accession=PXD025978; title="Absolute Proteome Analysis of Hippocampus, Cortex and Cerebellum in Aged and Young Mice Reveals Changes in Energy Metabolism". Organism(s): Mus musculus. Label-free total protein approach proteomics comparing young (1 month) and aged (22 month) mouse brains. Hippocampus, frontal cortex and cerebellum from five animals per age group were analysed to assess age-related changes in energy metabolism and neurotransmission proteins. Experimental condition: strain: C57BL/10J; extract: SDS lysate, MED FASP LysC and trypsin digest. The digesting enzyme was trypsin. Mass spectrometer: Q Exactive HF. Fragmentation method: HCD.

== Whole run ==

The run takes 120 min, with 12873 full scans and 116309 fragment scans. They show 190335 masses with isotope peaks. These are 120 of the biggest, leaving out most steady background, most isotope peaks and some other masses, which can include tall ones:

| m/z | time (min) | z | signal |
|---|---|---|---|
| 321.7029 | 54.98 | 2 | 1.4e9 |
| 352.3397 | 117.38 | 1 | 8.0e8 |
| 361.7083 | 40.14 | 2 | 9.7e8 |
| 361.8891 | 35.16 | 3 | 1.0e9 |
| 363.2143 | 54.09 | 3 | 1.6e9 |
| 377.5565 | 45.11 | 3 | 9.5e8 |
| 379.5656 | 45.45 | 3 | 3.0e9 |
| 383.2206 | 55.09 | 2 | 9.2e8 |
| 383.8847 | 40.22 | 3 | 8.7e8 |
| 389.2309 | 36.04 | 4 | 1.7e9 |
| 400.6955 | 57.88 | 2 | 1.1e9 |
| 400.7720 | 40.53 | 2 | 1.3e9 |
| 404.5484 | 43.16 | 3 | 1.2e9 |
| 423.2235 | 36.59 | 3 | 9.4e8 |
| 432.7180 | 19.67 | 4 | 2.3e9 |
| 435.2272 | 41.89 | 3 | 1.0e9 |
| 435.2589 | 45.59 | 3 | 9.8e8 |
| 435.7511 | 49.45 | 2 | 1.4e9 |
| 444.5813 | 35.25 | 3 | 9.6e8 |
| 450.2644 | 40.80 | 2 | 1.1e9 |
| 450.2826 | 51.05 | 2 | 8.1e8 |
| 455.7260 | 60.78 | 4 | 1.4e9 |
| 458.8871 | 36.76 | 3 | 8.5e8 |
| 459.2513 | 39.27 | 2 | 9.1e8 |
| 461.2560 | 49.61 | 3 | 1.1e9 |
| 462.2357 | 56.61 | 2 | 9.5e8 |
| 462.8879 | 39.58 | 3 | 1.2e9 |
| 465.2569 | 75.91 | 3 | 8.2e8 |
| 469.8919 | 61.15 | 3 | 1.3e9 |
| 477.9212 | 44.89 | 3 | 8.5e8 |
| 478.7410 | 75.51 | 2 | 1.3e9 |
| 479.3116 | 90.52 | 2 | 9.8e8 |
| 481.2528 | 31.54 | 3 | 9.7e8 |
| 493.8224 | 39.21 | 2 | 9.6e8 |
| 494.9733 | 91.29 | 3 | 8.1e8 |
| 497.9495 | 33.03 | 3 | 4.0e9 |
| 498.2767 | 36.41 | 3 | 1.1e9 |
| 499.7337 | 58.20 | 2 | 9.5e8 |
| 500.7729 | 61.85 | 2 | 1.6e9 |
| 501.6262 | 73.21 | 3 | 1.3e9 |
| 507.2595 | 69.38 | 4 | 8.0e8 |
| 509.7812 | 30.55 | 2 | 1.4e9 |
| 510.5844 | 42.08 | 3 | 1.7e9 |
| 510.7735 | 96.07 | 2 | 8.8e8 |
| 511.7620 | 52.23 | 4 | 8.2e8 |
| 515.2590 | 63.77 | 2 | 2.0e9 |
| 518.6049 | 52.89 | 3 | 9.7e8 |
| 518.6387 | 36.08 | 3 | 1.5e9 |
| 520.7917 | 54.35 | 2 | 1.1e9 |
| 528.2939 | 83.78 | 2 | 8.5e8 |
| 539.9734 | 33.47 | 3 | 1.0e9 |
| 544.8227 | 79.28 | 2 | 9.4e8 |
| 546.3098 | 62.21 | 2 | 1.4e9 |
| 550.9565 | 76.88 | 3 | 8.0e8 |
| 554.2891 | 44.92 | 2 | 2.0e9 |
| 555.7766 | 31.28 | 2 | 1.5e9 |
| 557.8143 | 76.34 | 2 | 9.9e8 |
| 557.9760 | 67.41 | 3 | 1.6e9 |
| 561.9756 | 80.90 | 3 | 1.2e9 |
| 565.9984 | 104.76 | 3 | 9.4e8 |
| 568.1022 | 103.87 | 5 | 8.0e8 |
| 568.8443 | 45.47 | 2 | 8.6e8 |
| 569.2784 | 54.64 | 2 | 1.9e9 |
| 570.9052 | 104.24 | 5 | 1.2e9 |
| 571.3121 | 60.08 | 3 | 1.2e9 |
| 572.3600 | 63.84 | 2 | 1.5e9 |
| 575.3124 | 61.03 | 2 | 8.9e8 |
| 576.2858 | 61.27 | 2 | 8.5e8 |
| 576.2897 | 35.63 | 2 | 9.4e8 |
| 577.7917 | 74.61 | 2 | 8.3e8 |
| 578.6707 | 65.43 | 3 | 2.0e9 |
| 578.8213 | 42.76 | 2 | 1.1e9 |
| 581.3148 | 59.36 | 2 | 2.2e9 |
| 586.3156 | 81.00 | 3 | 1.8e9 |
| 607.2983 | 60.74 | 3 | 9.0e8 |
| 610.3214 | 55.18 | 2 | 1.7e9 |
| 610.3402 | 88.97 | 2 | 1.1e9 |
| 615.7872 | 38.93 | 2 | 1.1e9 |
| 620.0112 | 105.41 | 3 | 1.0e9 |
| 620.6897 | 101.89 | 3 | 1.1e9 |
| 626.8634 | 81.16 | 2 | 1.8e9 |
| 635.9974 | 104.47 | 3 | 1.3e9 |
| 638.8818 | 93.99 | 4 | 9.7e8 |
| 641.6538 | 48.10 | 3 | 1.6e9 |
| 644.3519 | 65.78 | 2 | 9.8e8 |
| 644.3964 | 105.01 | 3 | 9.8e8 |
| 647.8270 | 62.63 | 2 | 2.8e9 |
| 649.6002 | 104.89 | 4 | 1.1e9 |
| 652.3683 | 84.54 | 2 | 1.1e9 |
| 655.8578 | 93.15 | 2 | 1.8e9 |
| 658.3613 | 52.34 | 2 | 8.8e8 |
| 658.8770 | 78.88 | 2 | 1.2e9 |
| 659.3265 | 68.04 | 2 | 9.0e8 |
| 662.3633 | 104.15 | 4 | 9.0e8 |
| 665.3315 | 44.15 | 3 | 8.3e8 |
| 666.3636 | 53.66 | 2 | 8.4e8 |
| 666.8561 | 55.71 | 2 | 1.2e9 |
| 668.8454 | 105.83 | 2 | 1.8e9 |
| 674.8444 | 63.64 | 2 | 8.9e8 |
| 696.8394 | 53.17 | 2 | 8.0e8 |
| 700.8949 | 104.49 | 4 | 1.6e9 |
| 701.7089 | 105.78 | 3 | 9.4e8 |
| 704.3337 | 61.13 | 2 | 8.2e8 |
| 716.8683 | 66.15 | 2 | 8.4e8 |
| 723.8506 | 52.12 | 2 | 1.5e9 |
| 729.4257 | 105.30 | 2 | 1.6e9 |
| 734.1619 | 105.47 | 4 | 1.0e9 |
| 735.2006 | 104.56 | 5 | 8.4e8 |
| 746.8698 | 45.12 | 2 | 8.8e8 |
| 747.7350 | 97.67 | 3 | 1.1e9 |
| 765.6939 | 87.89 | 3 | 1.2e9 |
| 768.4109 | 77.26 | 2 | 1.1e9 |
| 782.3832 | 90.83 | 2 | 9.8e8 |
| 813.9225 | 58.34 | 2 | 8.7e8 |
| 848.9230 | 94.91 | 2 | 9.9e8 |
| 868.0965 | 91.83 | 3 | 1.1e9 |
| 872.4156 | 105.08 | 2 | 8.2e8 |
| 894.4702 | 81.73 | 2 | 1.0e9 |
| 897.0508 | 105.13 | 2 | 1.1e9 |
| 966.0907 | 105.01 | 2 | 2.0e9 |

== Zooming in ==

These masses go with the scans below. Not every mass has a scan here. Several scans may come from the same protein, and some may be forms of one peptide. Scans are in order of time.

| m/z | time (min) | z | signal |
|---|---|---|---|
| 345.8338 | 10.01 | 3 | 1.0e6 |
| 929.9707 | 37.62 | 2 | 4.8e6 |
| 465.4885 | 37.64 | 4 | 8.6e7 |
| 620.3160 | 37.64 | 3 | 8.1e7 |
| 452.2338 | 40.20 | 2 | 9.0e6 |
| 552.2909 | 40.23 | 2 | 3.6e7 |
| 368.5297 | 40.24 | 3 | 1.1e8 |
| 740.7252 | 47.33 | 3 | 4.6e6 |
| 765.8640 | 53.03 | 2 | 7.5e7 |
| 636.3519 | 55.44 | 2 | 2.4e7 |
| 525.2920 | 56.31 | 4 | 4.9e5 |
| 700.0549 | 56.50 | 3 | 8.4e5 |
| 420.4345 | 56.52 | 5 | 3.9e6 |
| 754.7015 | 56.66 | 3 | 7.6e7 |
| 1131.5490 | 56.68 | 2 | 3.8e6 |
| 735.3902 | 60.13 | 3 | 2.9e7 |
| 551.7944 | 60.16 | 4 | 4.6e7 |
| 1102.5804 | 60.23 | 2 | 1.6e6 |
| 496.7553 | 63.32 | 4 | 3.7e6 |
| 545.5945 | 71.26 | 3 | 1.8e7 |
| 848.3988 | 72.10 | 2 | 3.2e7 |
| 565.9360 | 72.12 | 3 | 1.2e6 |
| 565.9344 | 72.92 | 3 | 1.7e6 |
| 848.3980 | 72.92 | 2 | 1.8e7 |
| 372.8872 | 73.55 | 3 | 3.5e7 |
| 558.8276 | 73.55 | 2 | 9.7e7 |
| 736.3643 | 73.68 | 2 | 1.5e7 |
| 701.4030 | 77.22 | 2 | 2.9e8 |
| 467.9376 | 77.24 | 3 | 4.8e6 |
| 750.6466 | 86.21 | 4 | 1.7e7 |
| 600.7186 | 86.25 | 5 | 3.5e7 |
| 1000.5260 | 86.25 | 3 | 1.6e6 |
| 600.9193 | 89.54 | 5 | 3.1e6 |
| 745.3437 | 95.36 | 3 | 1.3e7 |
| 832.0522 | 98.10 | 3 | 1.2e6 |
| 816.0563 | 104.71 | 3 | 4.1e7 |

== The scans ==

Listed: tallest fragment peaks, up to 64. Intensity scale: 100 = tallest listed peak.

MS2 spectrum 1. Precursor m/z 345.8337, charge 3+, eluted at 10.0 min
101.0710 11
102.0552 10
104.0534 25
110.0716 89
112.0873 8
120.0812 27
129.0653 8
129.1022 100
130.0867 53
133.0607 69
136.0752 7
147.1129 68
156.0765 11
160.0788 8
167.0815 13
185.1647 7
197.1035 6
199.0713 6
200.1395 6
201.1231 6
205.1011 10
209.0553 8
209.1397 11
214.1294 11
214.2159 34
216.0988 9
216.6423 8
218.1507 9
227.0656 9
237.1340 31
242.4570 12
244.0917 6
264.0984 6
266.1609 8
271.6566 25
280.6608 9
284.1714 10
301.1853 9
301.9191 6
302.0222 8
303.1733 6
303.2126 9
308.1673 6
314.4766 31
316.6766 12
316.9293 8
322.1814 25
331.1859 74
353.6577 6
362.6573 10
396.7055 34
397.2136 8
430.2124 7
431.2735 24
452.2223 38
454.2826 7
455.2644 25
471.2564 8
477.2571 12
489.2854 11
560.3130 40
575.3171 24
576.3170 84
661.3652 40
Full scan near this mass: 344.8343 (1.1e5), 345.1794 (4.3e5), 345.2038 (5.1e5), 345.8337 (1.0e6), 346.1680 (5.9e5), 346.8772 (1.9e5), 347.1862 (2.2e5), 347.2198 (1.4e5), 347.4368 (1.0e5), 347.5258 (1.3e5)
Explained peaks:
Imm-Q	101.0710
Imm-E	102.0552
Imm-M	104.0534
Imm-R-17	112.0873
y1-18	129.1022
y1-17	130.0867
y1	147.1129
a2	216.0988
b2-17	227.0656
b2	244.0917
y4-18^2+	271.6566
y4^2+	280.6608
y2	303.2126
y5-18^2+	322.1814
y5^2+	331.1859
y6^2+	396.7055
y3	431.2735
y7-17^2+	452.2223
y4	560.3130
y5	661.3652
Suggested sequence: DQMTEQRK, probability 99%
Protein: Inositol 1,4,5-trisphosphate-gated calcium channel ITPR1 (Itpr1, P11881)

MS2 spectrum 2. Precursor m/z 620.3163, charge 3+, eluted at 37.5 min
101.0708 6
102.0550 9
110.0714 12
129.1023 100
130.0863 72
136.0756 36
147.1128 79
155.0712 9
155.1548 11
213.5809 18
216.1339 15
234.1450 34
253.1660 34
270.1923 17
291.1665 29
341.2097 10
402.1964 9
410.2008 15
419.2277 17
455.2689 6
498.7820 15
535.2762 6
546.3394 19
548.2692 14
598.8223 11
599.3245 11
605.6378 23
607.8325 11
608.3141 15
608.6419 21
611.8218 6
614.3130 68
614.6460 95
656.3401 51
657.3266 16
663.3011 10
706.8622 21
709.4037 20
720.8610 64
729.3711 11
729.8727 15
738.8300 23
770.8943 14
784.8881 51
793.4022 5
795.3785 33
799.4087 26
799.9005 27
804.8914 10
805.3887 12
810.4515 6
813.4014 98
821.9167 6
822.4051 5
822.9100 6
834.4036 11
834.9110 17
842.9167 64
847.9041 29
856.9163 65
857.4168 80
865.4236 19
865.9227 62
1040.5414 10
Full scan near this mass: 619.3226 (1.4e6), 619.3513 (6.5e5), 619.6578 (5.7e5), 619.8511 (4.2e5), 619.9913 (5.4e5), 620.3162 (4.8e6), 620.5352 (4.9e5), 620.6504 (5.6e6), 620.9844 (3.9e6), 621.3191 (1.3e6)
Explained peaks:
Imm-Q	101.0708
Imm-E	102.0550
y1-18	129.1023
y1-17	130.0863
Imm-Y	136.0756
y1	147.1128
y2-18	216.1339
y2	234.1450
b2-17	253.1660
b2	270.1923
y3	291.1665
y4-17	402.1964
y7^2+	410.2008
y4	419.2277
b4	546.3394
y5	548.2692
b9^2+	598.8223
b9^2+ M+1	599.3245
precursor-18^3+	614.3130
precursor-17^3+	614.6460
b10^2+	656.3401
y6	663.3011
b5	709.4037
b11^2+	720.8610
y12^2+	738.8300
b12^2+	784.8881
y13^2+	795.3785
b13-17^2+	804.8914
b13-17^2+ M+1	805.3887
b6	810.4515
b13^2+	813.4014
b14-18^2+	847.9041
b14^2+	856.9163
b14^2+ M+1	857.4168
b8	1040.5414
Suggested sequence: LRIYYTTERDEQGSK, probability 99%
Protein: Inositol 1,4,5-trisphosphate-gated calcium channel ITPR1 (Itpr1, P11881)

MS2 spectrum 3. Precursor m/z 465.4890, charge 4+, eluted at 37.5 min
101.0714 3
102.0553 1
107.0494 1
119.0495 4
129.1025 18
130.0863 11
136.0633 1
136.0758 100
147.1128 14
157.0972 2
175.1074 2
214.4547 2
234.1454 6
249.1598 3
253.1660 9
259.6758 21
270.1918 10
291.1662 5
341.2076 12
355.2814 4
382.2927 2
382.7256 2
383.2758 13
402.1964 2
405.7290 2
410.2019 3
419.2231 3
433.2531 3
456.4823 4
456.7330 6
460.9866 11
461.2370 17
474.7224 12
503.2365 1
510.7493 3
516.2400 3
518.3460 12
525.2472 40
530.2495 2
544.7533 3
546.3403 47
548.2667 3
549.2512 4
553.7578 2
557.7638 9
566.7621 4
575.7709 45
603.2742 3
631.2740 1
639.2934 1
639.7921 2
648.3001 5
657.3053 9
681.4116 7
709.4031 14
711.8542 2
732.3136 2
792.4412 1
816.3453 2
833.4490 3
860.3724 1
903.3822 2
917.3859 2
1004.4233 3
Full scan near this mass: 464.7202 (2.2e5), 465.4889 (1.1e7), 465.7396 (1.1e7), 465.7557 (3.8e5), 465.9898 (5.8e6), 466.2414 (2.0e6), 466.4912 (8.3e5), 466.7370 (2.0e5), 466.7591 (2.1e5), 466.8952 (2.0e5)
Same neutral mass as scan 2, in a different charge state and at about the same time. Shared peaks include scan 2's b4, b5, y1, y2, y3, y4, y5 and y7^2+.
Explained peaks:
Imm-Q	101.0714
Imm-E	102.0553
y1-18	129.1025
y1-17	130.0863
Imm-Y	136.0758
y1	147.1128
y2	234.1454
b2-17	253.1660
b2	270.1918
y3	291.1662
a3	355.2814
b3	383.2758
y4-17	402.1964
b6^2+	405.7290
y7^2+	410.2019
y4	419.2231
internal-RIY	433.2531
precursor-18^4+	460.9866
precursor-18^4+ M+1	461.2370
y8^2+	474.7224
y9-18^2+	516.2400
a4	518.3460
y9^2+	525.2472
b4	546.3403
y5	548.2667
y10-18^2+	566.7621
y10^2+	575.7709
y11-18^2+	648.3001
y11^2+	657.3053
a5	681.4116
b5	709.4031
b11-18^2+	711.8542
b6-18	792.4412
Suggested sequence: LRIYYTTERDEQGSK, probability 99%
Protein: Inositol 1,4,5-trisphosphate-gated calcium channel ITPR1 (Itpr1, P11881)

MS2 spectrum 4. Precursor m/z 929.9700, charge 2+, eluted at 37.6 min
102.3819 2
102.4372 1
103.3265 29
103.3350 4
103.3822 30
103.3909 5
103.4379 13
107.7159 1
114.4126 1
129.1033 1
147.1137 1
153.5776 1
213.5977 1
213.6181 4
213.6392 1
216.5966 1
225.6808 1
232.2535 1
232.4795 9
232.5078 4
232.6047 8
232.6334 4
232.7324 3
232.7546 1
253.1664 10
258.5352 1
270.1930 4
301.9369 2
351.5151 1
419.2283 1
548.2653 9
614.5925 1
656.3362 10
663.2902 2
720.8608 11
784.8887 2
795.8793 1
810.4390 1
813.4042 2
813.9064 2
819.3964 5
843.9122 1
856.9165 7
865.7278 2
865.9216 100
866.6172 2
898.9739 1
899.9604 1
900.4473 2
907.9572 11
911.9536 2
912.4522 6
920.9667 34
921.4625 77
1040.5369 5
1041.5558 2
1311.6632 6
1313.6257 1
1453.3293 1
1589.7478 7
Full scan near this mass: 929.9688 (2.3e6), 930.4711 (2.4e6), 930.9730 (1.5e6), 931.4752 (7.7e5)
Same neutral mass as scan 3, at another charge and at about the same time. The peaks in common include that scan's b2, y1, y4 and y5.
Explained peaks:
y1-18	129.1033
y1	147.1137
b2-17	253.1664
b2	270.1930
y4	419.2283
y5	548.2653
b10^2+	656.3362
y6	663.2902
b11^2+	720.8608
b12^2+	784.8887
b6	810.4390
b13^2+	813.4042
b13^2+ M+1	813.9064
y7	819.3964
b14^2+	856.9165
precursor-18^2+	920.9667
precursor-17^2+	921.4625
b8	1040.5369
b10	1311.6632
y13	1589.7478
Suggested sequence: LRIYYTTERDEQGSK, probability 99%
Protein: Inositol 1,4,5-trisphosphate-gated calcium channel ITPR1 (Itpr1, P11881)

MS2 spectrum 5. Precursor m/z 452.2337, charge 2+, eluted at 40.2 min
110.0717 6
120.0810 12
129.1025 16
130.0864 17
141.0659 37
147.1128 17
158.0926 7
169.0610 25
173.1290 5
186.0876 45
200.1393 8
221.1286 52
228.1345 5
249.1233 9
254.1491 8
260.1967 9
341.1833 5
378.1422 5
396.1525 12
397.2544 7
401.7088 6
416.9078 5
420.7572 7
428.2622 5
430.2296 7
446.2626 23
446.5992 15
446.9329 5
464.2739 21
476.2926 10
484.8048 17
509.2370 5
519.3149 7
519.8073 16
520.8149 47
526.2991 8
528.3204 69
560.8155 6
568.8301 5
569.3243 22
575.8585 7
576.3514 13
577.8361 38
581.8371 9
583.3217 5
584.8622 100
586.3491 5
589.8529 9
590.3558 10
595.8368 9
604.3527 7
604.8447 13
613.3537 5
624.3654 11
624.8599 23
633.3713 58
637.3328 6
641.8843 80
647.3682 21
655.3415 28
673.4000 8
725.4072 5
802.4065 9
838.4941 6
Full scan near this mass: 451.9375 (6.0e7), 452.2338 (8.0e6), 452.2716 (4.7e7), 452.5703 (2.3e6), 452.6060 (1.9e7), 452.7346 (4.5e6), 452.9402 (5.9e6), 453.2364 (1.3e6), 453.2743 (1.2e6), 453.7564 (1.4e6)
Explained peaks:
Imm-H	110.0717
Imm-F	120.0810
y1-18	129.1025
y1-17	130.0864
y1	147.1128
a2	221.1286
b2	249.1233
y2	260.1967
y3	397.2544
y6^2+	401.7088
y4	526.2991
y5-18	637.3328
y5	655.3415
y6	802.4065
Suggested sequence: TFEEHIK, probability 95%
Protein: Inositol 1,4,5-trisphosphate-gated calcium channel ITPR1 (Itpr1, P11881)

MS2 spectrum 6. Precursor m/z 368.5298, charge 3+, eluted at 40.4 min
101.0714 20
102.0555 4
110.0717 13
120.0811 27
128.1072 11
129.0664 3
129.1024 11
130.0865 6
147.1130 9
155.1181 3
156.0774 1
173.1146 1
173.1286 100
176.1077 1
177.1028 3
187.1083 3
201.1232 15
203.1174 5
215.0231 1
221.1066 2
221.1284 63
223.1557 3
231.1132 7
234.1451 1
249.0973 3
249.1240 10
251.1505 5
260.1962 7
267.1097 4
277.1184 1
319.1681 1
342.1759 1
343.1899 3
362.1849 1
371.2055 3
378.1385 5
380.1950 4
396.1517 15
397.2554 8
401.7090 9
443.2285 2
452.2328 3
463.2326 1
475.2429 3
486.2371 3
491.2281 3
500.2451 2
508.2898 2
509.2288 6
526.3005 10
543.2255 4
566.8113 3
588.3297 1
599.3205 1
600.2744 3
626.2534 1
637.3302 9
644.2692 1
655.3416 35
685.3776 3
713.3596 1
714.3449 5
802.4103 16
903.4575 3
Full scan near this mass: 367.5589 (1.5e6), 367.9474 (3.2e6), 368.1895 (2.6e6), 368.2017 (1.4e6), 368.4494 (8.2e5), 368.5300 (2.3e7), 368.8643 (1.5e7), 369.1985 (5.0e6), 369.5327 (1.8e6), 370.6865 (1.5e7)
Against scan 5, the neutral mass is about 200.11 Da heavier. Shared peaks include scan 5's y1, y2, y3, y4, y5, y6 and y6^2+.
Explained peaks:
Imm-E	102.0555
Imm-H	110.0717
Imm-F	120.0811
y1-18	129.1024
y1-17	130.0865
y1	147.1130
a2	173.1286
b2	201.1232
internal-TF-28	221.1284
internal-HI-28	223.1557
internal-TF-18	231.1132
internal-EH-18	249.0973
internal-TF	249.1240
internal-HI	251.1505
y2	260.1962
internal-EH	267.1097
internal-FE	277.1184
y5-18^2+	319.1681
internal-EHI-18	362.1849
internal-EEH-18	378.1385
internal-EHI	380.1950
internal-EEH	396.1517
y3	397.2554
y6^2+	401.7090
y7-18^2+	443.2285
y7^2+	452.2328
y4-18	508.2898
y4	526.3005
y5-18	637.3302
y5	655.3416
y6	802.4103
y7	903.4575
Suggested sequence: TVTFEEHIK, probability 99%
Protein: Inositol 1,4,5-trisphosphate-gated calcium channel ITPR1 (Itpr1, P11881)

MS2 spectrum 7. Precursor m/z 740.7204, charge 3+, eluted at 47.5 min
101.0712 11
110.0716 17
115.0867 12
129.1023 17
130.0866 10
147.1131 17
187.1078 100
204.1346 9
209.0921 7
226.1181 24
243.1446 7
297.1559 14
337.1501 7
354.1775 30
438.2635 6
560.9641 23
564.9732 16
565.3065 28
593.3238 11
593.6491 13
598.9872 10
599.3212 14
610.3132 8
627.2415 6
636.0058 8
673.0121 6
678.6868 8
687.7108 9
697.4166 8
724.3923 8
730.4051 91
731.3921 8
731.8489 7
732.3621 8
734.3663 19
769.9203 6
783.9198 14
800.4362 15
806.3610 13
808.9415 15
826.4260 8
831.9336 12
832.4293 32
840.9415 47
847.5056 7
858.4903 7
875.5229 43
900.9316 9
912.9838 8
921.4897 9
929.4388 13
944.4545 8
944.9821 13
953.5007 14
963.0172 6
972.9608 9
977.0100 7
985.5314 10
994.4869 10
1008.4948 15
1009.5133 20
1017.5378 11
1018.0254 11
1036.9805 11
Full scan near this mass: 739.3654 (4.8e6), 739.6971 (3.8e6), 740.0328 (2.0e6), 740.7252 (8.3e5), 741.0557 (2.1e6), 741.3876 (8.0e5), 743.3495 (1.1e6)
Explained peaks:
a1	101.0712
Imm-H	110.0716
y2	187.1078
y3-18	297.1559
internal-PQQ	354.1775
b8^2+	438.2635
b14^2+	783.9198
b15-18^2+	831.9336
b15-17^2+	832.4293
b15^2+	840.9415
b8-17	858.4903
b8	875.5229
b17-17^2+	944.9821
b17^2+	953.5007
b18^2+	1017.5378
Suggested sequence: QRIGLLGHPPHM(ox)NVNPQQPA, probability 90%
Protein: Inositol 1,4,5-trisphosphate-gated calcium channel ITPR1 (Itpr1, P11881)

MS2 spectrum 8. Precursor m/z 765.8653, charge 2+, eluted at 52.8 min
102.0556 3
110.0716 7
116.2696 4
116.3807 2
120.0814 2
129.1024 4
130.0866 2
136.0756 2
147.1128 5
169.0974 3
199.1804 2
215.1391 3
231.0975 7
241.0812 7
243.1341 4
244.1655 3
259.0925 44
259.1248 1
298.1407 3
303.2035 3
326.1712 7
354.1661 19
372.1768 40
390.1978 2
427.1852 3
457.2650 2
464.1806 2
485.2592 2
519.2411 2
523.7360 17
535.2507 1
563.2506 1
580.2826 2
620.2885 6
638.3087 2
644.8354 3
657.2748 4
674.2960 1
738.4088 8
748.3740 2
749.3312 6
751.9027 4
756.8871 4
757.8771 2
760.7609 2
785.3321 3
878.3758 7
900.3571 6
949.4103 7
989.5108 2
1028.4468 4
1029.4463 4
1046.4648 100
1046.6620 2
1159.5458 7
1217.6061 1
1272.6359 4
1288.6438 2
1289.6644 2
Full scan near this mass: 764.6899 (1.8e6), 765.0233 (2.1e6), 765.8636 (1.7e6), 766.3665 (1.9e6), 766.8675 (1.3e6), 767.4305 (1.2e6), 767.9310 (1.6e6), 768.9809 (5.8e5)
Explained peaks:
a1	102.0556
y1-18	129.1024
y1-17	130.0866
y1	147.1128
internal-PA	169.0974
internal-EL-28	215.1391
a2	231.0975
b2-18	241.0812
internal-EL	243.1341
b2	259.0925
internal-PAE	298.1407
b3-18	354.1661
b3	372.1768
y3	390.1978
internal-PAEE	427.1852
a4	457.2650
b4	485.2592
y4	519.2411
y9^2+	523.7360
y10^2+	580.2826
y5	620.2885
internal-PAEETE	657.2748
y6	749.3312
y7	878.3758
y8	949.4103
y9-18	1028.4468
y9-17	1029.4463
y9	1046.4648
y10	1159.5458
y11	1272.6359
Suggested sequence: EELLPAEETEQDK, probability 99%
Protein: Inositol 1,4,5-trisphosphate-gated calcium channel ITPR1 (Itpr1, P11881)

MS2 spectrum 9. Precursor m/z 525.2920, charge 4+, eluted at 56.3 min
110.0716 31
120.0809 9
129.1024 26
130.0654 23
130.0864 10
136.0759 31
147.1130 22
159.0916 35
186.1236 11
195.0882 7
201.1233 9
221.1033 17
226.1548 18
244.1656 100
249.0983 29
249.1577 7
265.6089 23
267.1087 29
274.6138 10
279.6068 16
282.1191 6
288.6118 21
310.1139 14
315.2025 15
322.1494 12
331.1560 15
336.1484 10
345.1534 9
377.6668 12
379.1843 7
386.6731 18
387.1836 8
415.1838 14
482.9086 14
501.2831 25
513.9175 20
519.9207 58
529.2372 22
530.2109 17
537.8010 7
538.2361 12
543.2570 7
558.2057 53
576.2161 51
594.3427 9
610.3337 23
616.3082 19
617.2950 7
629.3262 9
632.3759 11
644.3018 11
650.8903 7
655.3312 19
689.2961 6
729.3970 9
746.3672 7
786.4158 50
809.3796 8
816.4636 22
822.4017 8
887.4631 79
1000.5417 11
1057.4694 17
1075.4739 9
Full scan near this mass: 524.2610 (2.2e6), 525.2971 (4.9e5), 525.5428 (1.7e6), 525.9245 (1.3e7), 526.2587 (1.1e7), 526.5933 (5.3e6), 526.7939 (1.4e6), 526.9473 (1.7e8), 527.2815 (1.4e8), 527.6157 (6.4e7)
Explained peaks:
Imm-H	110.0716
y1-18	129.1024
y1-17	130.0864
Imm-Y	136.0759
y1	147.1130
a2	186.1236
y9^2+	537.8010
y10^2+	594.3427
y11^2+	650.8903
Suggested sequence: NVGHNIYILAHQLARHNK, probability 60%
Protein: Inositol 1,4,5-trisphosphate-gated calcium channel ITPR1 (Itpr1, P11881), if the peptide is right

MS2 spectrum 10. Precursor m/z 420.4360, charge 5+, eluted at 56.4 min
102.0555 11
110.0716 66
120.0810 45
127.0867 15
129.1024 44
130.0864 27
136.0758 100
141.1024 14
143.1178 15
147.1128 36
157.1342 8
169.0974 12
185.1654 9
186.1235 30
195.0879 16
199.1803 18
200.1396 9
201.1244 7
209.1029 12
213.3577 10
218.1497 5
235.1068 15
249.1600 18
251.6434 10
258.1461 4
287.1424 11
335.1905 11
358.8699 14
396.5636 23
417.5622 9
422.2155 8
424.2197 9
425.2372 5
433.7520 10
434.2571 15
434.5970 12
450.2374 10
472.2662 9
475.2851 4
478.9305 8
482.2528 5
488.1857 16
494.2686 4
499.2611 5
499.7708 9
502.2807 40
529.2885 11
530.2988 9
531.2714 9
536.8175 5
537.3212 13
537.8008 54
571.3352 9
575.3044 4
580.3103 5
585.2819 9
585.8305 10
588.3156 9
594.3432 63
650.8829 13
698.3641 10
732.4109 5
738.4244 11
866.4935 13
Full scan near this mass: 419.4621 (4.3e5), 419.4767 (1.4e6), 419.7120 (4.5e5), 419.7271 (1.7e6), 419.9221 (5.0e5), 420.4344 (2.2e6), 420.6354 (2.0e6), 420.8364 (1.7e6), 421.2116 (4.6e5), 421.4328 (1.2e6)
Explained peaks:
Imm-H	110.0716
y1-18	129.1024
y1-17	130.0864
Imm-Y	136.0758
y1	147.1128
a2	186.1235
internal-GH	195.0879
internal-AH	209.1029
y8^3+	335.1905
y9^3+	358.8699
y10^3+	396.5636
internal-GHNI	422.2155
y7-17^2+	425.2372
y7^2+	433.7520
y11^3+	434.2571
y8^2+	502.2807
y9-17^2+	529.2885
y9^2+	537.8008
y10-17^2+	585.8305
y10^2+	594.3432
y11^2+	650.8829
y12^2+	732.4109
y7	866.4935
Suggested sequence: NVGHNIYILAHQLARHNK, probability 90%
Protein: Inositol 1,4,5-trisphosphate-gated calcium channel ITPR1 (Itpr1, P11881)

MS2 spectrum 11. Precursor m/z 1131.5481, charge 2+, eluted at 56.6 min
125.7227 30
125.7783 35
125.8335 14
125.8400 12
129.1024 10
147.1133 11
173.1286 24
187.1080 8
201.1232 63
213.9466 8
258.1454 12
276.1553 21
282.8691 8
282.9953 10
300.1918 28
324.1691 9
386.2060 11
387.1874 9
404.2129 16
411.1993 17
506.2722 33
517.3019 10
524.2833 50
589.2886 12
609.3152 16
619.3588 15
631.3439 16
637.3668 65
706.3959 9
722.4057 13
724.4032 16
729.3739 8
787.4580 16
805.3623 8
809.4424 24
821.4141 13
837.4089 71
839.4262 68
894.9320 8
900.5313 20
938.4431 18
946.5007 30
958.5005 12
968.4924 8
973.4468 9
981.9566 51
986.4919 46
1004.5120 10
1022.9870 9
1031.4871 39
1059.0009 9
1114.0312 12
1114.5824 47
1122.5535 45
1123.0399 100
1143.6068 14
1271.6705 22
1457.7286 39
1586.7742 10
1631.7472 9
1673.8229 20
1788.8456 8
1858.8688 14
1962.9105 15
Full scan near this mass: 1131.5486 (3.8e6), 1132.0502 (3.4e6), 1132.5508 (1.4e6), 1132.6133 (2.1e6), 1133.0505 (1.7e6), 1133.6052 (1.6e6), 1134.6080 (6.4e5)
Explained peaks:
y1-18	129.1024
y1	147.1133
a2	173.1286
internal-VS	187.1080
b2	201.1232
y2-18	258.1454
y2	276.1553
b3	300.1918
y3-18	386.2060
y3-17	387.1874
y3	404.2129
y4	517.3019
b6	589.2886
y5	631.3439
y12^2+	729.3739
b8	805.3623
y14^2+	837.4089
y15^2+	894.9320
y7	900.5313
y16^2+	938.4431
y17-17^2+	973.4468
y17^2+	981.9566
y18-17^2+	1022.9870
y18^2+	1031.4871
precursor-18^2+	1122.5535
precursor-17^2+	1123.0399
y9	1143.6068
y10	1271.6705
y12	1457.7286
y13	1586.7742
b15	1631.7472
y14	1673.8229
y15	1788.8456
b17	1858.8688
y17	1962.9105
Suggested sequence: SLVSSDSEGEQNELRNLQEK, probability 99%
Protein: Inositol 1,4,5-trisphosphate-gated calcium channel ITPR1 (Itpr1, P11881)

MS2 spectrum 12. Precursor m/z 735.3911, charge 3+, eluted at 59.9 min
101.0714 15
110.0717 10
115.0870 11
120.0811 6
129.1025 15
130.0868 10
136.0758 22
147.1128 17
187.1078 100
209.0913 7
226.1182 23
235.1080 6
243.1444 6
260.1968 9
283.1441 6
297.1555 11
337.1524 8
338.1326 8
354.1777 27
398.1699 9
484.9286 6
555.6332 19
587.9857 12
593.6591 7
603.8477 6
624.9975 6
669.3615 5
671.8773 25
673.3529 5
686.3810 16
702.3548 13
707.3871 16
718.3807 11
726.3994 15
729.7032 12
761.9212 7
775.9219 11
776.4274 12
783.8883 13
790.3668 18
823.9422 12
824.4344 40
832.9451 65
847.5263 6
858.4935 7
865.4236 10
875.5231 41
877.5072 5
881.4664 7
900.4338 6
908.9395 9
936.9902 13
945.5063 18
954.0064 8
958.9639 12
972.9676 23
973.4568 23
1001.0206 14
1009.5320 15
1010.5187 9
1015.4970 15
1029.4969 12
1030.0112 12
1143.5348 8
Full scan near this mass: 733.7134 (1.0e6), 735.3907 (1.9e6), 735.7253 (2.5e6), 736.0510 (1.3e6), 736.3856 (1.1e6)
Against scan 7, this peptide measures about 15.99 Da lighter. Recurring here: scan 7's b8 and y2. Moved by the same mass, divided by the ion's charge: that scan's b14^2+ to 775.9219, b15^2+ to 832.9451, b17^2+ to 945.5063, b18^2+ to 1009.5320.
Explained peaks:
a1	101.0714
Imm-H	110.0717
y2	187.1078
internal-PQ	226.1182
y3-18	297.1555
internal-PQQ	354.1777
b11^2+	603.8477
b12^2+	669.3615
b14^2+	775.9219
b14^2+ M+1	776.4274
b15-18^2+	823.9422
b15-17^2+	824.4344
b15^2+	832.9451
a8	847.5263
b8-17	858.4935
b8	875.5231
b16^2+	881.4664
b17-17^2+	936.9902
b17^2+	945.5063
b18-17^2+	1001.0206
b18^2+	1009.5320
Suggested sequence: QRIGLLGHPPHMNVNPQQPA, probability 90%
Protein: Inositol 1,4,5-trisphosphate-gated calcium channel ITPR1 (Itpr1, P11881)

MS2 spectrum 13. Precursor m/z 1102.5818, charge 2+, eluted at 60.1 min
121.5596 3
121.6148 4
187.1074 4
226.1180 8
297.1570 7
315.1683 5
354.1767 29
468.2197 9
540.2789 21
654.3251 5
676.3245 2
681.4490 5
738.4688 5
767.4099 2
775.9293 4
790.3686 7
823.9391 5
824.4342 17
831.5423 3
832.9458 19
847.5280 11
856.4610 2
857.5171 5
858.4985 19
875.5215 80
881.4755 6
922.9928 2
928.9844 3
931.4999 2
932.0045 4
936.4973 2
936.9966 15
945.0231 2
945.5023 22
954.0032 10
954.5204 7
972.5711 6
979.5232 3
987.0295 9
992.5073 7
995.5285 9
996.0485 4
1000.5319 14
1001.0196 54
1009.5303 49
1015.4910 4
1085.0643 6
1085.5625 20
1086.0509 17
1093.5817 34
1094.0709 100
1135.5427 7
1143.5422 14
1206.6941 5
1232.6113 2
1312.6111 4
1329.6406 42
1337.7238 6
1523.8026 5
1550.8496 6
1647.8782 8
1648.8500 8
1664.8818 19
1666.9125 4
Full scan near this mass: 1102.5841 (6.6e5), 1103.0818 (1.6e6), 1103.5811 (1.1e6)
The same neutral mass as scan 12, at another charge and at about the same time. The peaks in common include that scan's b8, b14^2+, b15^2+, b16^2+, b17^2+, b18^2+ and y2.
Explained peaks:
y2	187.1074
internal-PQ	226.1180
y3-18	297.1570
y3	315.1683
internal-PQQ	354.1767
internal-NPQQ	468.2197
y5	540.2789
y6	654.3251
internal-PPHMNV	676.3245
b6	681.4490
b7	738.4688
b14-17^2+	767.4099
b14^2+	775.9293
b15-18^2+	823.9391
b15-17^2+	824.4342
b15^2+	832.9458
a8	847.5280
b8-18	857.5171
b8-17	858.4985
b8	875.5215
b16^2+	881.4755
b17-18^2+	936.4973
b17-17^2+	936.9966
b17^2+	945.5023
b9	972.5711
b18-18^2+	1000.5319
b18-17^2+	1001.0196
b18^2+	1009.5303
precursor-18^2+	1093.5817
precursor-17^2+	1094.0709
y10	1135.5427
b11	1206.6941
y12-17	1312.6111
y12	1329.6406
b12	1337.7238
b14	1550.8496
b15-17	1647.8782
b15	1664.8818
Suggested sequence: QRIGLLGHPPHMNVNPQQPA, probability 99%
Protein: Inositol 1,4,5-trisphosphate-gated calcium channel ITPR1 (Itpr1, P11881)

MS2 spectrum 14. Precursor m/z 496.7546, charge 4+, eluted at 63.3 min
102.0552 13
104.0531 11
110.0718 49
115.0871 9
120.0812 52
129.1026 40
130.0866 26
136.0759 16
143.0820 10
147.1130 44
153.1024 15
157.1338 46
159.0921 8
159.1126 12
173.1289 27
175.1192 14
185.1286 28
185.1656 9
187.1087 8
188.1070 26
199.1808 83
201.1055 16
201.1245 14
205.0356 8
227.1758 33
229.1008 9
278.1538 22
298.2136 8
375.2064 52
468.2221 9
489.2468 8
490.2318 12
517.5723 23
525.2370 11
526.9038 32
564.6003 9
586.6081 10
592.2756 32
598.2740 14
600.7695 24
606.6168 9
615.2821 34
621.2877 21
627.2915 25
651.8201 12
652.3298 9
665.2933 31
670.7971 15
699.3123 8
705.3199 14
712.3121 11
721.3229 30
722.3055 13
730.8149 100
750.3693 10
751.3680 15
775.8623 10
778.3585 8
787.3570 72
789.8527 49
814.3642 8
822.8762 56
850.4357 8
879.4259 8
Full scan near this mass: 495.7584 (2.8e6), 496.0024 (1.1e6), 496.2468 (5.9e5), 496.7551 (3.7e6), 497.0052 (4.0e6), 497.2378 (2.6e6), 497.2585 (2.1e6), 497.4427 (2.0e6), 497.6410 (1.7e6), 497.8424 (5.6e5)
Explained peaks:
Imm-E	102.0552
Imm-M	104.0531
Imm-H	110.0718
y1	175.1192
a2	199.1808
b2	227.1758
internal-LLA	298.2136
y4	489.2468
y13^3+	525.2370
y15^3+	586.6081
y10^2+	600.7695
y11^2+	665.2933
y6	705.3199
y12-17^2+	722.3055
y12^2+	730.8149
y13-18^2+	778.3585
y13^2+	787.3570
y14-17^2+	814.3642
y14^2+	822.8762
y15^2+	879.4259
Suggested sequence: LLLAIMESRHDSENAER, probability 65%; else LLLALMESRHDSENAER, probability 35%
Leucine and isoleucine cannot be told apart here.
Protein: Inositol 1,4,5-trisphosphate-gated calcium channel ITPR1 (Itpr1, P11881) (or a close relative)

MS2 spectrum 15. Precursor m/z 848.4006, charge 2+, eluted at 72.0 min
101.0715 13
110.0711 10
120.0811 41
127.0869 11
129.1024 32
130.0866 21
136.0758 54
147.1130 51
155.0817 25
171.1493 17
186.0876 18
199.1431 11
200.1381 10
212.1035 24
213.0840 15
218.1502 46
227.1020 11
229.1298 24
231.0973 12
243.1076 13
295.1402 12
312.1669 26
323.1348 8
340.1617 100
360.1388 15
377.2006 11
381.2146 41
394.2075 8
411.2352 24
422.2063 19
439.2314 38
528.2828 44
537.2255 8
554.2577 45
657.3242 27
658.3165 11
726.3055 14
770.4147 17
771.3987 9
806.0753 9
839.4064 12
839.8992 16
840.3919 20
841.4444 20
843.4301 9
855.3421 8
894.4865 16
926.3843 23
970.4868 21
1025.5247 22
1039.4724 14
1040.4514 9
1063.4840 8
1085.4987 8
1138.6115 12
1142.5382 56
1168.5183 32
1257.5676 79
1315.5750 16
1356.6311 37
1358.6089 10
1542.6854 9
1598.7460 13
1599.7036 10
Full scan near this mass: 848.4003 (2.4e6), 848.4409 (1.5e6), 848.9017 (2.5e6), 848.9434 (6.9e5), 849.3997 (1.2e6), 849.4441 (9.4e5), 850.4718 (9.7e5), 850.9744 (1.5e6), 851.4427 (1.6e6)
Explained peaks:
Imm-Q	101.0715
Imm-F	120.0811
a2	127.0869
y1-18	129.1024
y1-17	130.0866
Imm-Y	136.0758
y1	147.1130
b2	155.0817
internal-GQ	186.0876
y2-18	200.1381
b3	212.1035
y2	218.1502
internal-GGQ	243.1076
a4	312.1669
b4-17	323.1348
b4	340.1617
y3	381.2146
a5	411.2352
b5-17	422.2063
b5	439.2314
y4	528.2828
b6-17	537.2255
b6	554.2577
y5	657.3242
b8	726.3055
y6	770.4147
y7	841.4444
b9	855.3421
b10	926.3843
y8	970.4868
b11	1039.4724
y10	1142.5382
b12	1168.5183
y11	1257.5676
b13	1315.5750
y12	1356.6311
y15	1598.7460
Suggested sequence: PGGQVDGDEALEFYAK, probability 99%
Protein: Inositol 1,4,5-trisphosphate-gated calcium channel ITPR1 (Itpr1, P11881)

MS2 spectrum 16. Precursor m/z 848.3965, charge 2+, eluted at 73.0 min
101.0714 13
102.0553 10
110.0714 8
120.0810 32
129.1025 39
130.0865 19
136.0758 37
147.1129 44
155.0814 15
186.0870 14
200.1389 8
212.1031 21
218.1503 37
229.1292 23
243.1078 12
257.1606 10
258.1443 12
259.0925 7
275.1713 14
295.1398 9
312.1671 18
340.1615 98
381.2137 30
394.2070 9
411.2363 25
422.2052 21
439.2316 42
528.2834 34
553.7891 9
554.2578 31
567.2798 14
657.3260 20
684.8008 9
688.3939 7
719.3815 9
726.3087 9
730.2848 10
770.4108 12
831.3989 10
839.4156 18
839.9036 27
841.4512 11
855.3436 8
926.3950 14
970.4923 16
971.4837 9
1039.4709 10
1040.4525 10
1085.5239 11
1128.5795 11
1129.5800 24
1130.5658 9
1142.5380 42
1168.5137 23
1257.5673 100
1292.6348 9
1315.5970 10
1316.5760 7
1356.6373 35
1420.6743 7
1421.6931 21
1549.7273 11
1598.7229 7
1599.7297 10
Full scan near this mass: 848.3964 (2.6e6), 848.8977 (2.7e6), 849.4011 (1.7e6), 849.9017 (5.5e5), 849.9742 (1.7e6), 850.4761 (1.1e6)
Same precursor as scan 15. Shared peaks include scan 15's y5, y6, y7, y8, y10, y11, y12 and y15.
Explained peaks:
Imm-Q	101.0714
Imm-E	102.0553
Imm-F	120.0810
y1-18	129.1025
y1-17	130.0865
Imm-Y	136.0758
y1	147.1129
b2	155.0814
internal-GQ	186.0870
y2-18	200.1389
b3	212.1031
y2	218.1503
internal-GGQ	243.1078
a4	312.1671
b4	340.1615
y3	381.2137
a5	411.2363
b5-17	422.2052
b5	439.2316
y4	528.2834
b6	554.2578
y5	657.3260
b8	726.3087
y6	770.4108
y7	841.4512
b9	855.3436
b10	926.3950
y8	970.4923
b11	1039.4709
y9	1085.5239
y10	1142.5380
b12	1168.5137
y11	1257.5673
y12	1356.6373
y15	1598.7229
y15 M+1	1599.7297
Suggested sequence: PGGQVDGDEALEFYAK, probability 99%
Protein: Inositol 1,4,5-trisphosphate-gated calcium channel ITPR1 (Itpr1, P11881)

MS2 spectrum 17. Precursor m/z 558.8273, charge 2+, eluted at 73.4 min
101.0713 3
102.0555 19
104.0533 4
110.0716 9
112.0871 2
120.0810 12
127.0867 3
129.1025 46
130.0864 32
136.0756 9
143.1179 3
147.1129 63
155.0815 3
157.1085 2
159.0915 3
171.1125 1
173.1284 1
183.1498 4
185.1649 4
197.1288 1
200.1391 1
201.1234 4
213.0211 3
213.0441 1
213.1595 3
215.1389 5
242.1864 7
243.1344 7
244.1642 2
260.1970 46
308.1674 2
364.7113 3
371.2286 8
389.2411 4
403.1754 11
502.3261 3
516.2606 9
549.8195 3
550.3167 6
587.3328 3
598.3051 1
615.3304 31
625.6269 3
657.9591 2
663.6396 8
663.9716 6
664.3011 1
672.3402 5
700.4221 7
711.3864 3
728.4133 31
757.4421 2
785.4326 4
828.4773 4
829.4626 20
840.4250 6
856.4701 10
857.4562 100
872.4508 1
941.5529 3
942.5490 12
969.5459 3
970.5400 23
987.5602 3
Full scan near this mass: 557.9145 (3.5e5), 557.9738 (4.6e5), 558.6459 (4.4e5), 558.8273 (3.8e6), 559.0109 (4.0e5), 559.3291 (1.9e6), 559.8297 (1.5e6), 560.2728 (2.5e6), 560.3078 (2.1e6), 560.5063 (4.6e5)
Explained peaks:
Imm-E	102.0555
Imm-M	104.0533
Imm-R-17	112.0871
y1-18	129.1025
y1-17	130.0864
y1	147.1129
internal-LV-28	185.1649
internal-LV	213.1595
internal-LE-28	215.1389
y2-18	242.1864
internal-LE	243.1344
y2	260.1970
b5^2+	308.1674
b6^2+	364.7113
y3-18	371.2286
y3	389.2411
b3	403.1754
y4	502.3261
b4	516.2606
precursor-18^2+	549.8195
precursor-17^2+	550.3167
a5	587.3328
b5-17	598.3051
b5	615.3304
a6	700.4221
b6-17	711.3864
b6	728.4133
a7	829.4626
b7-17	840.4250
b7	857.4562
a8	942.5490
b8	970.5400
Suggested sequence: RMDLVLELK, probability 99%
Protein: Inositol 1,4,5-trisphosphate-gated calcium channel ITPR1 (Itpr1, P11881)

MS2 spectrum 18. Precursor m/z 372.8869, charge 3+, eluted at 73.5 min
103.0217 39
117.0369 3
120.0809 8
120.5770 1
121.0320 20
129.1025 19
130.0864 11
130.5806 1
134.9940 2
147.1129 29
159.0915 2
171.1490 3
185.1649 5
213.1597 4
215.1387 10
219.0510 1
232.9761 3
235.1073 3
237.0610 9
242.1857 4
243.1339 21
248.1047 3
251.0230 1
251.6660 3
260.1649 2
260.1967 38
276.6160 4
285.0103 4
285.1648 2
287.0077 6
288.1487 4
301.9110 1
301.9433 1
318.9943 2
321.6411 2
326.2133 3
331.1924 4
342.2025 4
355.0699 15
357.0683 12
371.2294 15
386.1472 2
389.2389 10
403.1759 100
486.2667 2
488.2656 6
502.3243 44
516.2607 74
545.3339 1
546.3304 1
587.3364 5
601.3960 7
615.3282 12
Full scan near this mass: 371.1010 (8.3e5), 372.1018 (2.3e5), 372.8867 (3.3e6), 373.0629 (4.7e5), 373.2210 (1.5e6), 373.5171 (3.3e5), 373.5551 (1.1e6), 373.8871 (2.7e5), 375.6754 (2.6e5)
Same neutral mass as scan 17, in a different charge state and at about the same time. Recurring here: that scan's b3, b4, b5, y1, y2, y3 and y4.
Explained peaks:
y1-18	129.1025
y1-17	130.0864
y1	147.1129
internal-LV-28	185.1649
internal-LV	213.1597
internal-LE-28	215.1387
y2-18	242.1857
internal-LE	243.1339
y4^2+	251.6660
y2	260.1967
b2	288.1487
internal-VLE	342.2025
y3-18	371.2294
b3-17	386.1472
y3	389.2389
b3	403.1759
a4	488.2656
y4	502.3243
b4	516.2607
a5	587.3364
y5	601.3960
b5	615.3282
Suggested sequence: RMDLVLELK, probability 99%
Protein: Inositol 1,4,5-trisphosphate-gated calcium channel ITPR1 (Itpr1, P11881)

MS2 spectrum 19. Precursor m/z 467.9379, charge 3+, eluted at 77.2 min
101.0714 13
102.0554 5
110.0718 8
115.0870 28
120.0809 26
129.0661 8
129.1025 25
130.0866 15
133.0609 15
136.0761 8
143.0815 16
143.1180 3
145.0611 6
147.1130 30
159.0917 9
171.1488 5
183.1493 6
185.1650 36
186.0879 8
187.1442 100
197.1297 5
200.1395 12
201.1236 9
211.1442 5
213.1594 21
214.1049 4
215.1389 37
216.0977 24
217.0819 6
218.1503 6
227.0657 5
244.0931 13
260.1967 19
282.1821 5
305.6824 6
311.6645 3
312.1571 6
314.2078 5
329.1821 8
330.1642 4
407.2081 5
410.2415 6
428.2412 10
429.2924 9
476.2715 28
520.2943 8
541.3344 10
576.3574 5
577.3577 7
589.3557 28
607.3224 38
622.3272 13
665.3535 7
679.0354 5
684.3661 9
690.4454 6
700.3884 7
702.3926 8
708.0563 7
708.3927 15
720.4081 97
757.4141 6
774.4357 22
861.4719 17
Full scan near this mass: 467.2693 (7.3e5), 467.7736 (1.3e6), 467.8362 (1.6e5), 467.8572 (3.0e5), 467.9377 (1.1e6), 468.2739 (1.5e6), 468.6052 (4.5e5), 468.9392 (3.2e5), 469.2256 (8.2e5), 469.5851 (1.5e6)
Explained peaks:
Imm-Q	101.0714
Imm-E	102.0554
y1-18	129.1025
y1-17	130.0866
y1	147.1130
a2	185.1650
b2	213.1594
y2	260.1967
internal-LSE-18	312.1571
b3	314.2078
internal-TNL	329.1821
internal-LSE	330.1642
b4-18	410.2415
y4	476.2715
b5	541.3344
y5	589.3557
y6-17	700.3884
y7-17	757.4141
y7	774.4357
y8	861.4719
Suggested sequence: LVTNLSGQLSELK, probability 99%
Protein: Inositol 1,4,5-trisphosphate-gated calcium channel ITPR1 (Itpr1, P11881)
Probable second peptide in the scan: TILSLMTR/2 at m/z 467.77, with b2 215.1389, y3 407.2081, y4 520.2943, y5 607.3224, y6 720.4081

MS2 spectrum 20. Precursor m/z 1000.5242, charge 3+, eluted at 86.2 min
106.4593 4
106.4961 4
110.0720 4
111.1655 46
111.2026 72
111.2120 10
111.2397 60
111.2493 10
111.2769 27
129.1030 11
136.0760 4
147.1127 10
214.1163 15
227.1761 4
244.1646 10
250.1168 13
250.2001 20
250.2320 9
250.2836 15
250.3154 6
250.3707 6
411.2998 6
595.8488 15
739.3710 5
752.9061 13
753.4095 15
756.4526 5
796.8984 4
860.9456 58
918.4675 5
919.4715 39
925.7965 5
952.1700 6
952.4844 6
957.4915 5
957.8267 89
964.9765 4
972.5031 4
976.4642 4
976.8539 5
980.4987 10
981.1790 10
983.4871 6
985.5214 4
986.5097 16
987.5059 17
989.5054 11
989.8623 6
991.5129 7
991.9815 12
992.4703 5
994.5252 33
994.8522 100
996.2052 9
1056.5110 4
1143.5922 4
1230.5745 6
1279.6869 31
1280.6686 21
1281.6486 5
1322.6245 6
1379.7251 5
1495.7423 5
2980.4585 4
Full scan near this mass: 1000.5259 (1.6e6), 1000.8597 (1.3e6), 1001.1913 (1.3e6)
Explained peaks:
Imm-H	110.0720
y1-18	129.1030
Imm-Y	136.0760
y1	147.1127
b2	227.1761
y2	244.1646
b4	411.2998
y9^2+	595.8488
b13-18^2+	739.3710
y12^2+	752.9061
y12^2+ M+1	753.4095
b14-17^2+	796.8984
y14^2+	860.9456
y15^2+	918.4675
b17^2+	983.4871
precursor-18^3+	994.5252
precursor-17^3+	994.8522
y17-17^2+	1056.5110
b11	1279.6869
b13	1495.7423
Suggested sequence: LLLAIMESRHDSENAERILYNMRPK, probability 90%
Protein: Inositol 1,4,5-trisphosphate-gated calcium channel ITPR1 (Itpr1, P11881)

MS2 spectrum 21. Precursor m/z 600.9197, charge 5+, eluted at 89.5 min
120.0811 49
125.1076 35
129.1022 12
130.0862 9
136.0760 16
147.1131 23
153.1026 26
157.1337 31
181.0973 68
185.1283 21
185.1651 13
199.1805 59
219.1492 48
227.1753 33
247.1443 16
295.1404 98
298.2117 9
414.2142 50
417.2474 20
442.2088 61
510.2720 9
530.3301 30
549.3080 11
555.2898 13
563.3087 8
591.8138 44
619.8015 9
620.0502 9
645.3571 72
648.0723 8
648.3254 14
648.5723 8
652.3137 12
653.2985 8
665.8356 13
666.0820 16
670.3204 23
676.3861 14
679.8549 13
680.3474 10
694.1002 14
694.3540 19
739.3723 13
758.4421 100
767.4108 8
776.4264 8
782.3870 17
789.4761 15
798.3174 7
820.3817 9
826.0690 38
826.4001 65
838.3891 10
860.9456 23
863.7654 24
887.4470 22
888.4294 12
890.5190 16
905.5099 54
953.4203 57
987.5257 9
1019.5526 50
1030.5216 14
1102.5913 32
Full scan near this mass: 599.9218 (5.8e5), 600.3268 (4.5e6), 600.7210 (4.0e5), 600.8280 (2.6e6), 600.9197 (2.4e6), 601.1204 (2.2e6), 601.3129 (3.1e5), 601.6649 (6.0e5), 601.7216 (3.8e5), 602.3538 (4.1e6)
Explained peaks:
y1-18	129.1022
y1-17	130.0862
Imm-Y	136.0760
y1	147.1131
a2	199.1805
b2	227.1753
internal-LLA	298.2117
y5	645.3571
y18^3+	739.3723
y19^3+	782.3870
y20^3+	826.0690
y20^3+ M+1	826.4001
y14^2+	860.9456
y21^3+	863.7654
y22^3+	887.4470
Suggested sequence: LLLAIMESRHDSENAERILYNMRPK selected as M+1, probability 90%
Protein: Inositol 1,4,5-trisphosphate-gated calcium channel ITPR1 (Itpr1, P11881)

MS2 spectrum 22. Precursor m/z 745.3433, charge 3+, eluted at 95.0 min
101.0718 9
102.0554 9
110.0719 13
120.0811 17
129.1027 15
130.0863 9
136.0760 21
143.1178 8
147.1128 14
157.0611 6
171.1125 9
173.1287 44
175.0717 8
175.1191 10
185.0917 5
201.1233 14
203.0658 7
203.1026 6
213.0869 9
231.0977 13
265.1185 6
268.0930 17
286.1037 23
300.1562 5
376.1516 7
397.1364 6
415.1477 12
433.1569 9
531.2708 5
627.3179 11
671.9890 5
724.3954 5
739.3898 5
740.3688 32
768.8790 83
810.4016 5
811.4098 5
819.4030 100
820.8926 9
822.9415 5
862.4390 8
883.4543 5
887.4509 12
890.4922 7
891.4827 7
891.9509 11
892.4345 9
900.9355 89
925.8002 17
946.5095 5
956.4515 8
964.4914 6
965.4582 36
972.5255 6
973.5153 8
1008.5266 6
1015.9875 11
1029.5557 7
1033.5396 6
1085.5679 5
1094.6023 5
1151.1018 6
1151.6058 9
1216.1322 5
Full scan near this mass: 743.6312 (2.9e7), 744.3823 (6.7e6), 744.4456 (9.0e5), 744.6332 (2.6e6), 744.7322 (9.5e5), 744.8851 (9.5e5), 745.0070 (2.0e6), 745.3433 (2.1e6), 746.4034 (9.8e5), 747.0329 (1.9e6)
Explained peaks:
Imm-E	102.0554
Imm-Y	136.0760
internal-VA-28	143.1178
internal-VA	171.1125
a2	175.0717
y1	175.1191
b2	203.0658
internal-TE-28	203.1026
internal-TE-18	213.0869
internal-TE	231.0977
internal-YT	265.1185
b3-18	286.1037
internal-VAE	300.1562
b4-18	415.1477
b4	433.1569
y10^2+	627.3179
y12^2+	740.3688
y13^2+	768.8790
y14-18^2+	810.4016
y14^2+	819.4030
y15^2+	900.9355
y16-18^2+	956.4515
y16^2+	965.4582
y17^2+	1015.9875
Suggested sequence: DSTEYTGPESYVAEMIRER selected as M+1, probability 90%
Protein: Inositol 1,4,5-trisphosphate-gated calcium channel ITPR1 (Itpr1, P11881)

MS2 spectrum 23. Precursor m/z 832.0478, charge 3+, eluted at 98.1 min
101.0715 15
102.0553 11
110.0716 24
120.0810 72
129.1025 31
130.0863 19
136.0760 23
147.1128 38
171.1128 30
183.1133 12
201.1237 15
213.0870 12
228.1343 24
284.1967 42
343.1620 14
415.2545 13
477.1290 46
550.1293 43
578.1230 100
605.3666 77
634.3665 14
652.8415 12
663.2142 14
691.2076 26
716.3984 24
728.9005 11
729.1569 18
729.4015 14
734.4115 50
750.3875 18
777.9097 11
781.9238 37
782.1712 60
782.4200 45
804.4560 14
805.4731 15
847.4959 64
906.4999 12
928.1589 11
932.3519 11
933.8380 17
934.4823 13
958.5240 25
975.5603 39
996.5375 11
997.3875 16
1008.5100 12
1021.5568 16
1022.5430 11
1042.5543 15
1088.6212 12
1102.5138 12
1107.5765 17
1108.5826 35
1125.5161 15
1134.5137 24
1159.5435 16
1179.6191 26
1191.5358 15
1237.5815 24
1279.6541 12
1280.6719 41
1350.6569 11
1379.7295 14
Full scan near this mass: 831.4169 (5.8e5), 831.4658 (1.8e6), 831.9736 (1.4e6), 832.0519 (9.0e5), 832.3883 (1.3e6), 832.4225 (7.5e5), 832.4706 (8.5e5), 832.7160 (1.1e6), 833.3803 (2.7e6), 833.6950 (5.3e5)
Explained peaks:
Imm-Q	101.0715
Imm-E	102.0553
Imm-F	120.0810
y1-18	129.1025
y1-17	130.0863
y1	147.1128
b2	228.1343
b3	343.1620
b6	750.3875
b7	906.4999
y7	997.3875
y17-17^2+	1125.5161
b10	1237.5815
b11	1350.6569
Suggested sequence: INDFFLRSEDLFNEM(ox)NW(diox)QK, probability 35%
Protein: Inositol 1,4,5-trisphosphate-gated calcium channel ITPR1 (Itpr1, P11881), if the peptide is right

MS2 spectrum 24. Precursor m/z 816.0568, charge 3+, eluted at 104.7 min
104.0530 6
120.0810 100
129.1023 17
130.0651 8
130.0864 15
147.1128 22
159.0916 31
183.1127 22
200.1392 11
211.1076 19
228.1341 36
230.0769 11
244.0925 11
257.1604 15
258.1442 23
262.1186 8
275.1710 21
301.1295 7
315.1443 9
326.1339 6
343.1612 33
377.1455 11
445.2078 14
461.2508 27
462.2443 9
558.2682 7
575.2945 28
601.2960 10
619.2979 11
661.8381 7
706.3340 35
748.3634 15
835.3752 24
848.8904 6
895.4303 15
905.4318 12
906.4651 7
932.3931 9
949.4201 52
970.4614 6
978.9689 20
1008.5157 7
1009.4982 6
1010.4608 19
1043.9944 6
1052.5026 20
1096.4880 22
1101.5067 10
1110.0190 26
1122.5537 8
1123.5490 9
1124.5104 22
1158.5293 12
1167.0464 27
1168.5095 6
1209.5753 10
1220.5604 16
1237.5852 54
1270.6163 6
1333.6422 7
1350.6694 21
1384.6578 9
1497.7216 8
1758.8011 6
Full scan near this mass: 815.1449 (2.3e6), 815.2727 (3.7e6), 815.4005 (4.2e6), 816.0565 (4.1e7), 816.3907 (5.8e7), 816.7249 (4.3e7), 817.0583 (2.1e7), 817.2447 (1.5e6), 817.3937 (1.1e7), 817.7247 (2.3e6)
Explained peaks:
Imm-M	104.0530
Imm-F	120.0810
y1-18	129.1023
y1-17	130.0864
y1	147.1128
Imm-W	159.0916
a2	200.1392
b2-17	211.1076
b2	228.1341
internal-ND	230.0769
internal-NE	244.0925
y2-18	257.1604
y2-17	258.1442
internal-FN	262.1186
y2	275.1710
internal-NW	301.1295
internal-WQ	315.1443
b3-17	326.1339
b3	343.1612
internal-NDF	377.1455
y3	461.2508
y4-17	558.2682
y4	575.2945
b10^2+	619.2979
y5	706.3340
y6	835.3752
y13^2+	848.8904
y14^2+	905.4318
y7-17	932.3931
y7	949.4201
y15-17^2+	970.4614
y15^2+	978.9689
y16-17^2+	1043.9944
y16^2+	1052.5026
y8	1096.4880
y17-17^2+	1101.5067
y17^2+	1110.0190
b9	1122.5537
b9 M+1	1123.5490
y18-17^2+	1158.5293
y18^2+	1167.0464
y9	1209.5753
b10-17	1220.5604
b10	1237.5852
b11-17	1333.6422
b11	1350.6694
Suggested sequence: INDFFLRSEDLFNEMNWQK, probability 99%
Protein: Inositol 1,4,5-trisphosphate-gated calcium channel ITPR1 (Itpr1, P11881)

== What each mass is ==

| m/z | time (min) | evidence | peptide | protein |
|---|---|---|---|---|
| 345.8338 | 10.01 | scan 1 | DQMTEQRK | Itpr1 |
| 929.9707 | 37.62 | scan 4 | LRIYYTTERDEQGSK | Itpr1 |
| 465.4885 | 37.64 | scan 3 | LRIYYTTERDEQGSK | Itpr1 |
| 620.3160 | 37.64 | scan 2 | LRIYYTTERDEQGSK | Itpr1 |
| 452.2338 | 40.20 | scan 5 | TFEEHIK | Itpr1 |
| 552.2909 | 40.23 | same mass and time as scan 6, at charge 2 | TVTFEEHIK | Itpr1 |
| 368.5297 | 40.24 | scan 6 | TVTFEEHIK | Itpr1 |
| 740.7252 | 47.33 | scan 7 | QRIGLLGHPPHM(ox)NVNPQQPA | Itpr1 |
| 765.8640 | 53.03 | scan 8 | EELLPAEETEQDK | Itpr1 |
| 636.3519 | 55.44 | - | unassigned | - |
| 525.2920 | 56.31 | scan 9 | NVGHNIYILAHQLARHNK (uncertain) | Itpr1, if the peptide is right |
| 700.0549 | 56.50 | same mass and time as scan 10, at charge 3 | NVGHNIYILAHQLARHNK | Itpr1 |
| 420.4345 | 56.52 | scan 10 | NVGHNIYILAHQLARHNK | Itpr1 |
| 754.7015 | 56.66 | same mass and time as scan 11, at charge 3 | SLVSSDSEGEQNELRNLQEK | Itpr1 |
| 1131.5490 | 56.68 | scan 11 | SLVSSDSEGEQNELRNLQEK | Itpr1 |
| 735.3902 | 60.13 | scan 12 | QRIGLLGHPPHMNVNPQQPA | Itpr1 |
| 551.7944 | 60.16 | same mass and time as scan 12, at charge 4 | QRIGLLGHPPHMNVNPQQPA | Itpr1 |
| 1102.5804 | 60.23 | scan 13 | QRIGLLGHPPHMNVNPQQPA | Itpr1 |
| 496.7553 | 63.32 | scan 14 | LLLAIMESRHDSENAER (I or L uncertain) | Itpr1 (or a close relative) |
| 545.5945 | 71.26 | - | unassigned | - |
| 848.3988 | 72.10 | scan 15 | PGGQVDGDEALEFYAK | Itpr1 |
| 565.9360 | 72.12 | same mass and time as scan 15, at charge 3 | PGGQVDGDEALEFYAK | Itpr1 |
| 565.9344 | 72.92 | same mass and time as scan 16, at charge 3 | PGGQVDGDEALEFYAK | Itpr1 |
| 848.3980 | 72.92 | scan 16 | PGGQVDGDEALEFYAK | Itpr1 |
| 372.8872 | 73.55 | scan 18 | RMDLVLELK | Itpr1 |
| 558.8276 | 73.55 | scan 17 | RMDLVLELK | Itpr1 |
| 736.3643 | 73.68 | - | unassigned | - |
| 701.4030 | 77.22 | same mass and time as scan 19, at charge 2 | LVTNLSGQLSELK | Itpr1 |
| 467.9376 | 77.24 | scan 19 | LVTNLSGQLSELK | Itpr1 |
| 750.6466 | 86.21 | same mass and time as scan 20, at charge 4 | LLLAIMESRHDSENAERILYNMRPK | Itpr1 |
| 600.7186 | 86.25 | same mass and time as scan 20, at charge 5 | LLLAIMESRHDSENAERILYNMRPK | Itpr1 |
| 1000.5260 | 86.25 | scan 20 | LLLAIMESRHDSENAERILYNMRPK | Itpr1 |
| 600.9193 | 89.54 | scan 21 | LLLAIMESRHDSENAERILYNMRPK selected as M+1 | Itpr1 |
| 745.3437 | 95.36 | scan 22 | DSTEYTGPESYVAEMIRER selected as M+1 | Itpr1 |
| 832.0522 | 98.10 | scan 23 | INDFFLRSEDLFNEM(ox)NW(diox)QK (only a guess) | Itpr1, if the peptide is right |
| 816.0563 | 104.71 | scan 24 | INDFFLRSEDLFNEMNWQK | Itpr1 |

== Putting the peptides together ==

- Scans 1, 2, 3, 4, 5, 6, 7, 8, 10, 11, 12, 13, 14, 15, 16, 17, 18, 19, 20, 21, 22 and 24: 15 peptides of Inositol 1,4,5-trisphosphate-gated calcium channel ITPR1 (Itpr1, P11881). These scans cover residues 2080-2088, 2094-2118, 2150-2167, 2175-2190, 2224-2257, 2511-2523, 2624-2632, 2651-2669, 2681-2700, 2707-2727 and 2730-2749 of its 2749 residues. 1 of the peptides could also come from a close relative. Scans 9 and 23 may belong here too.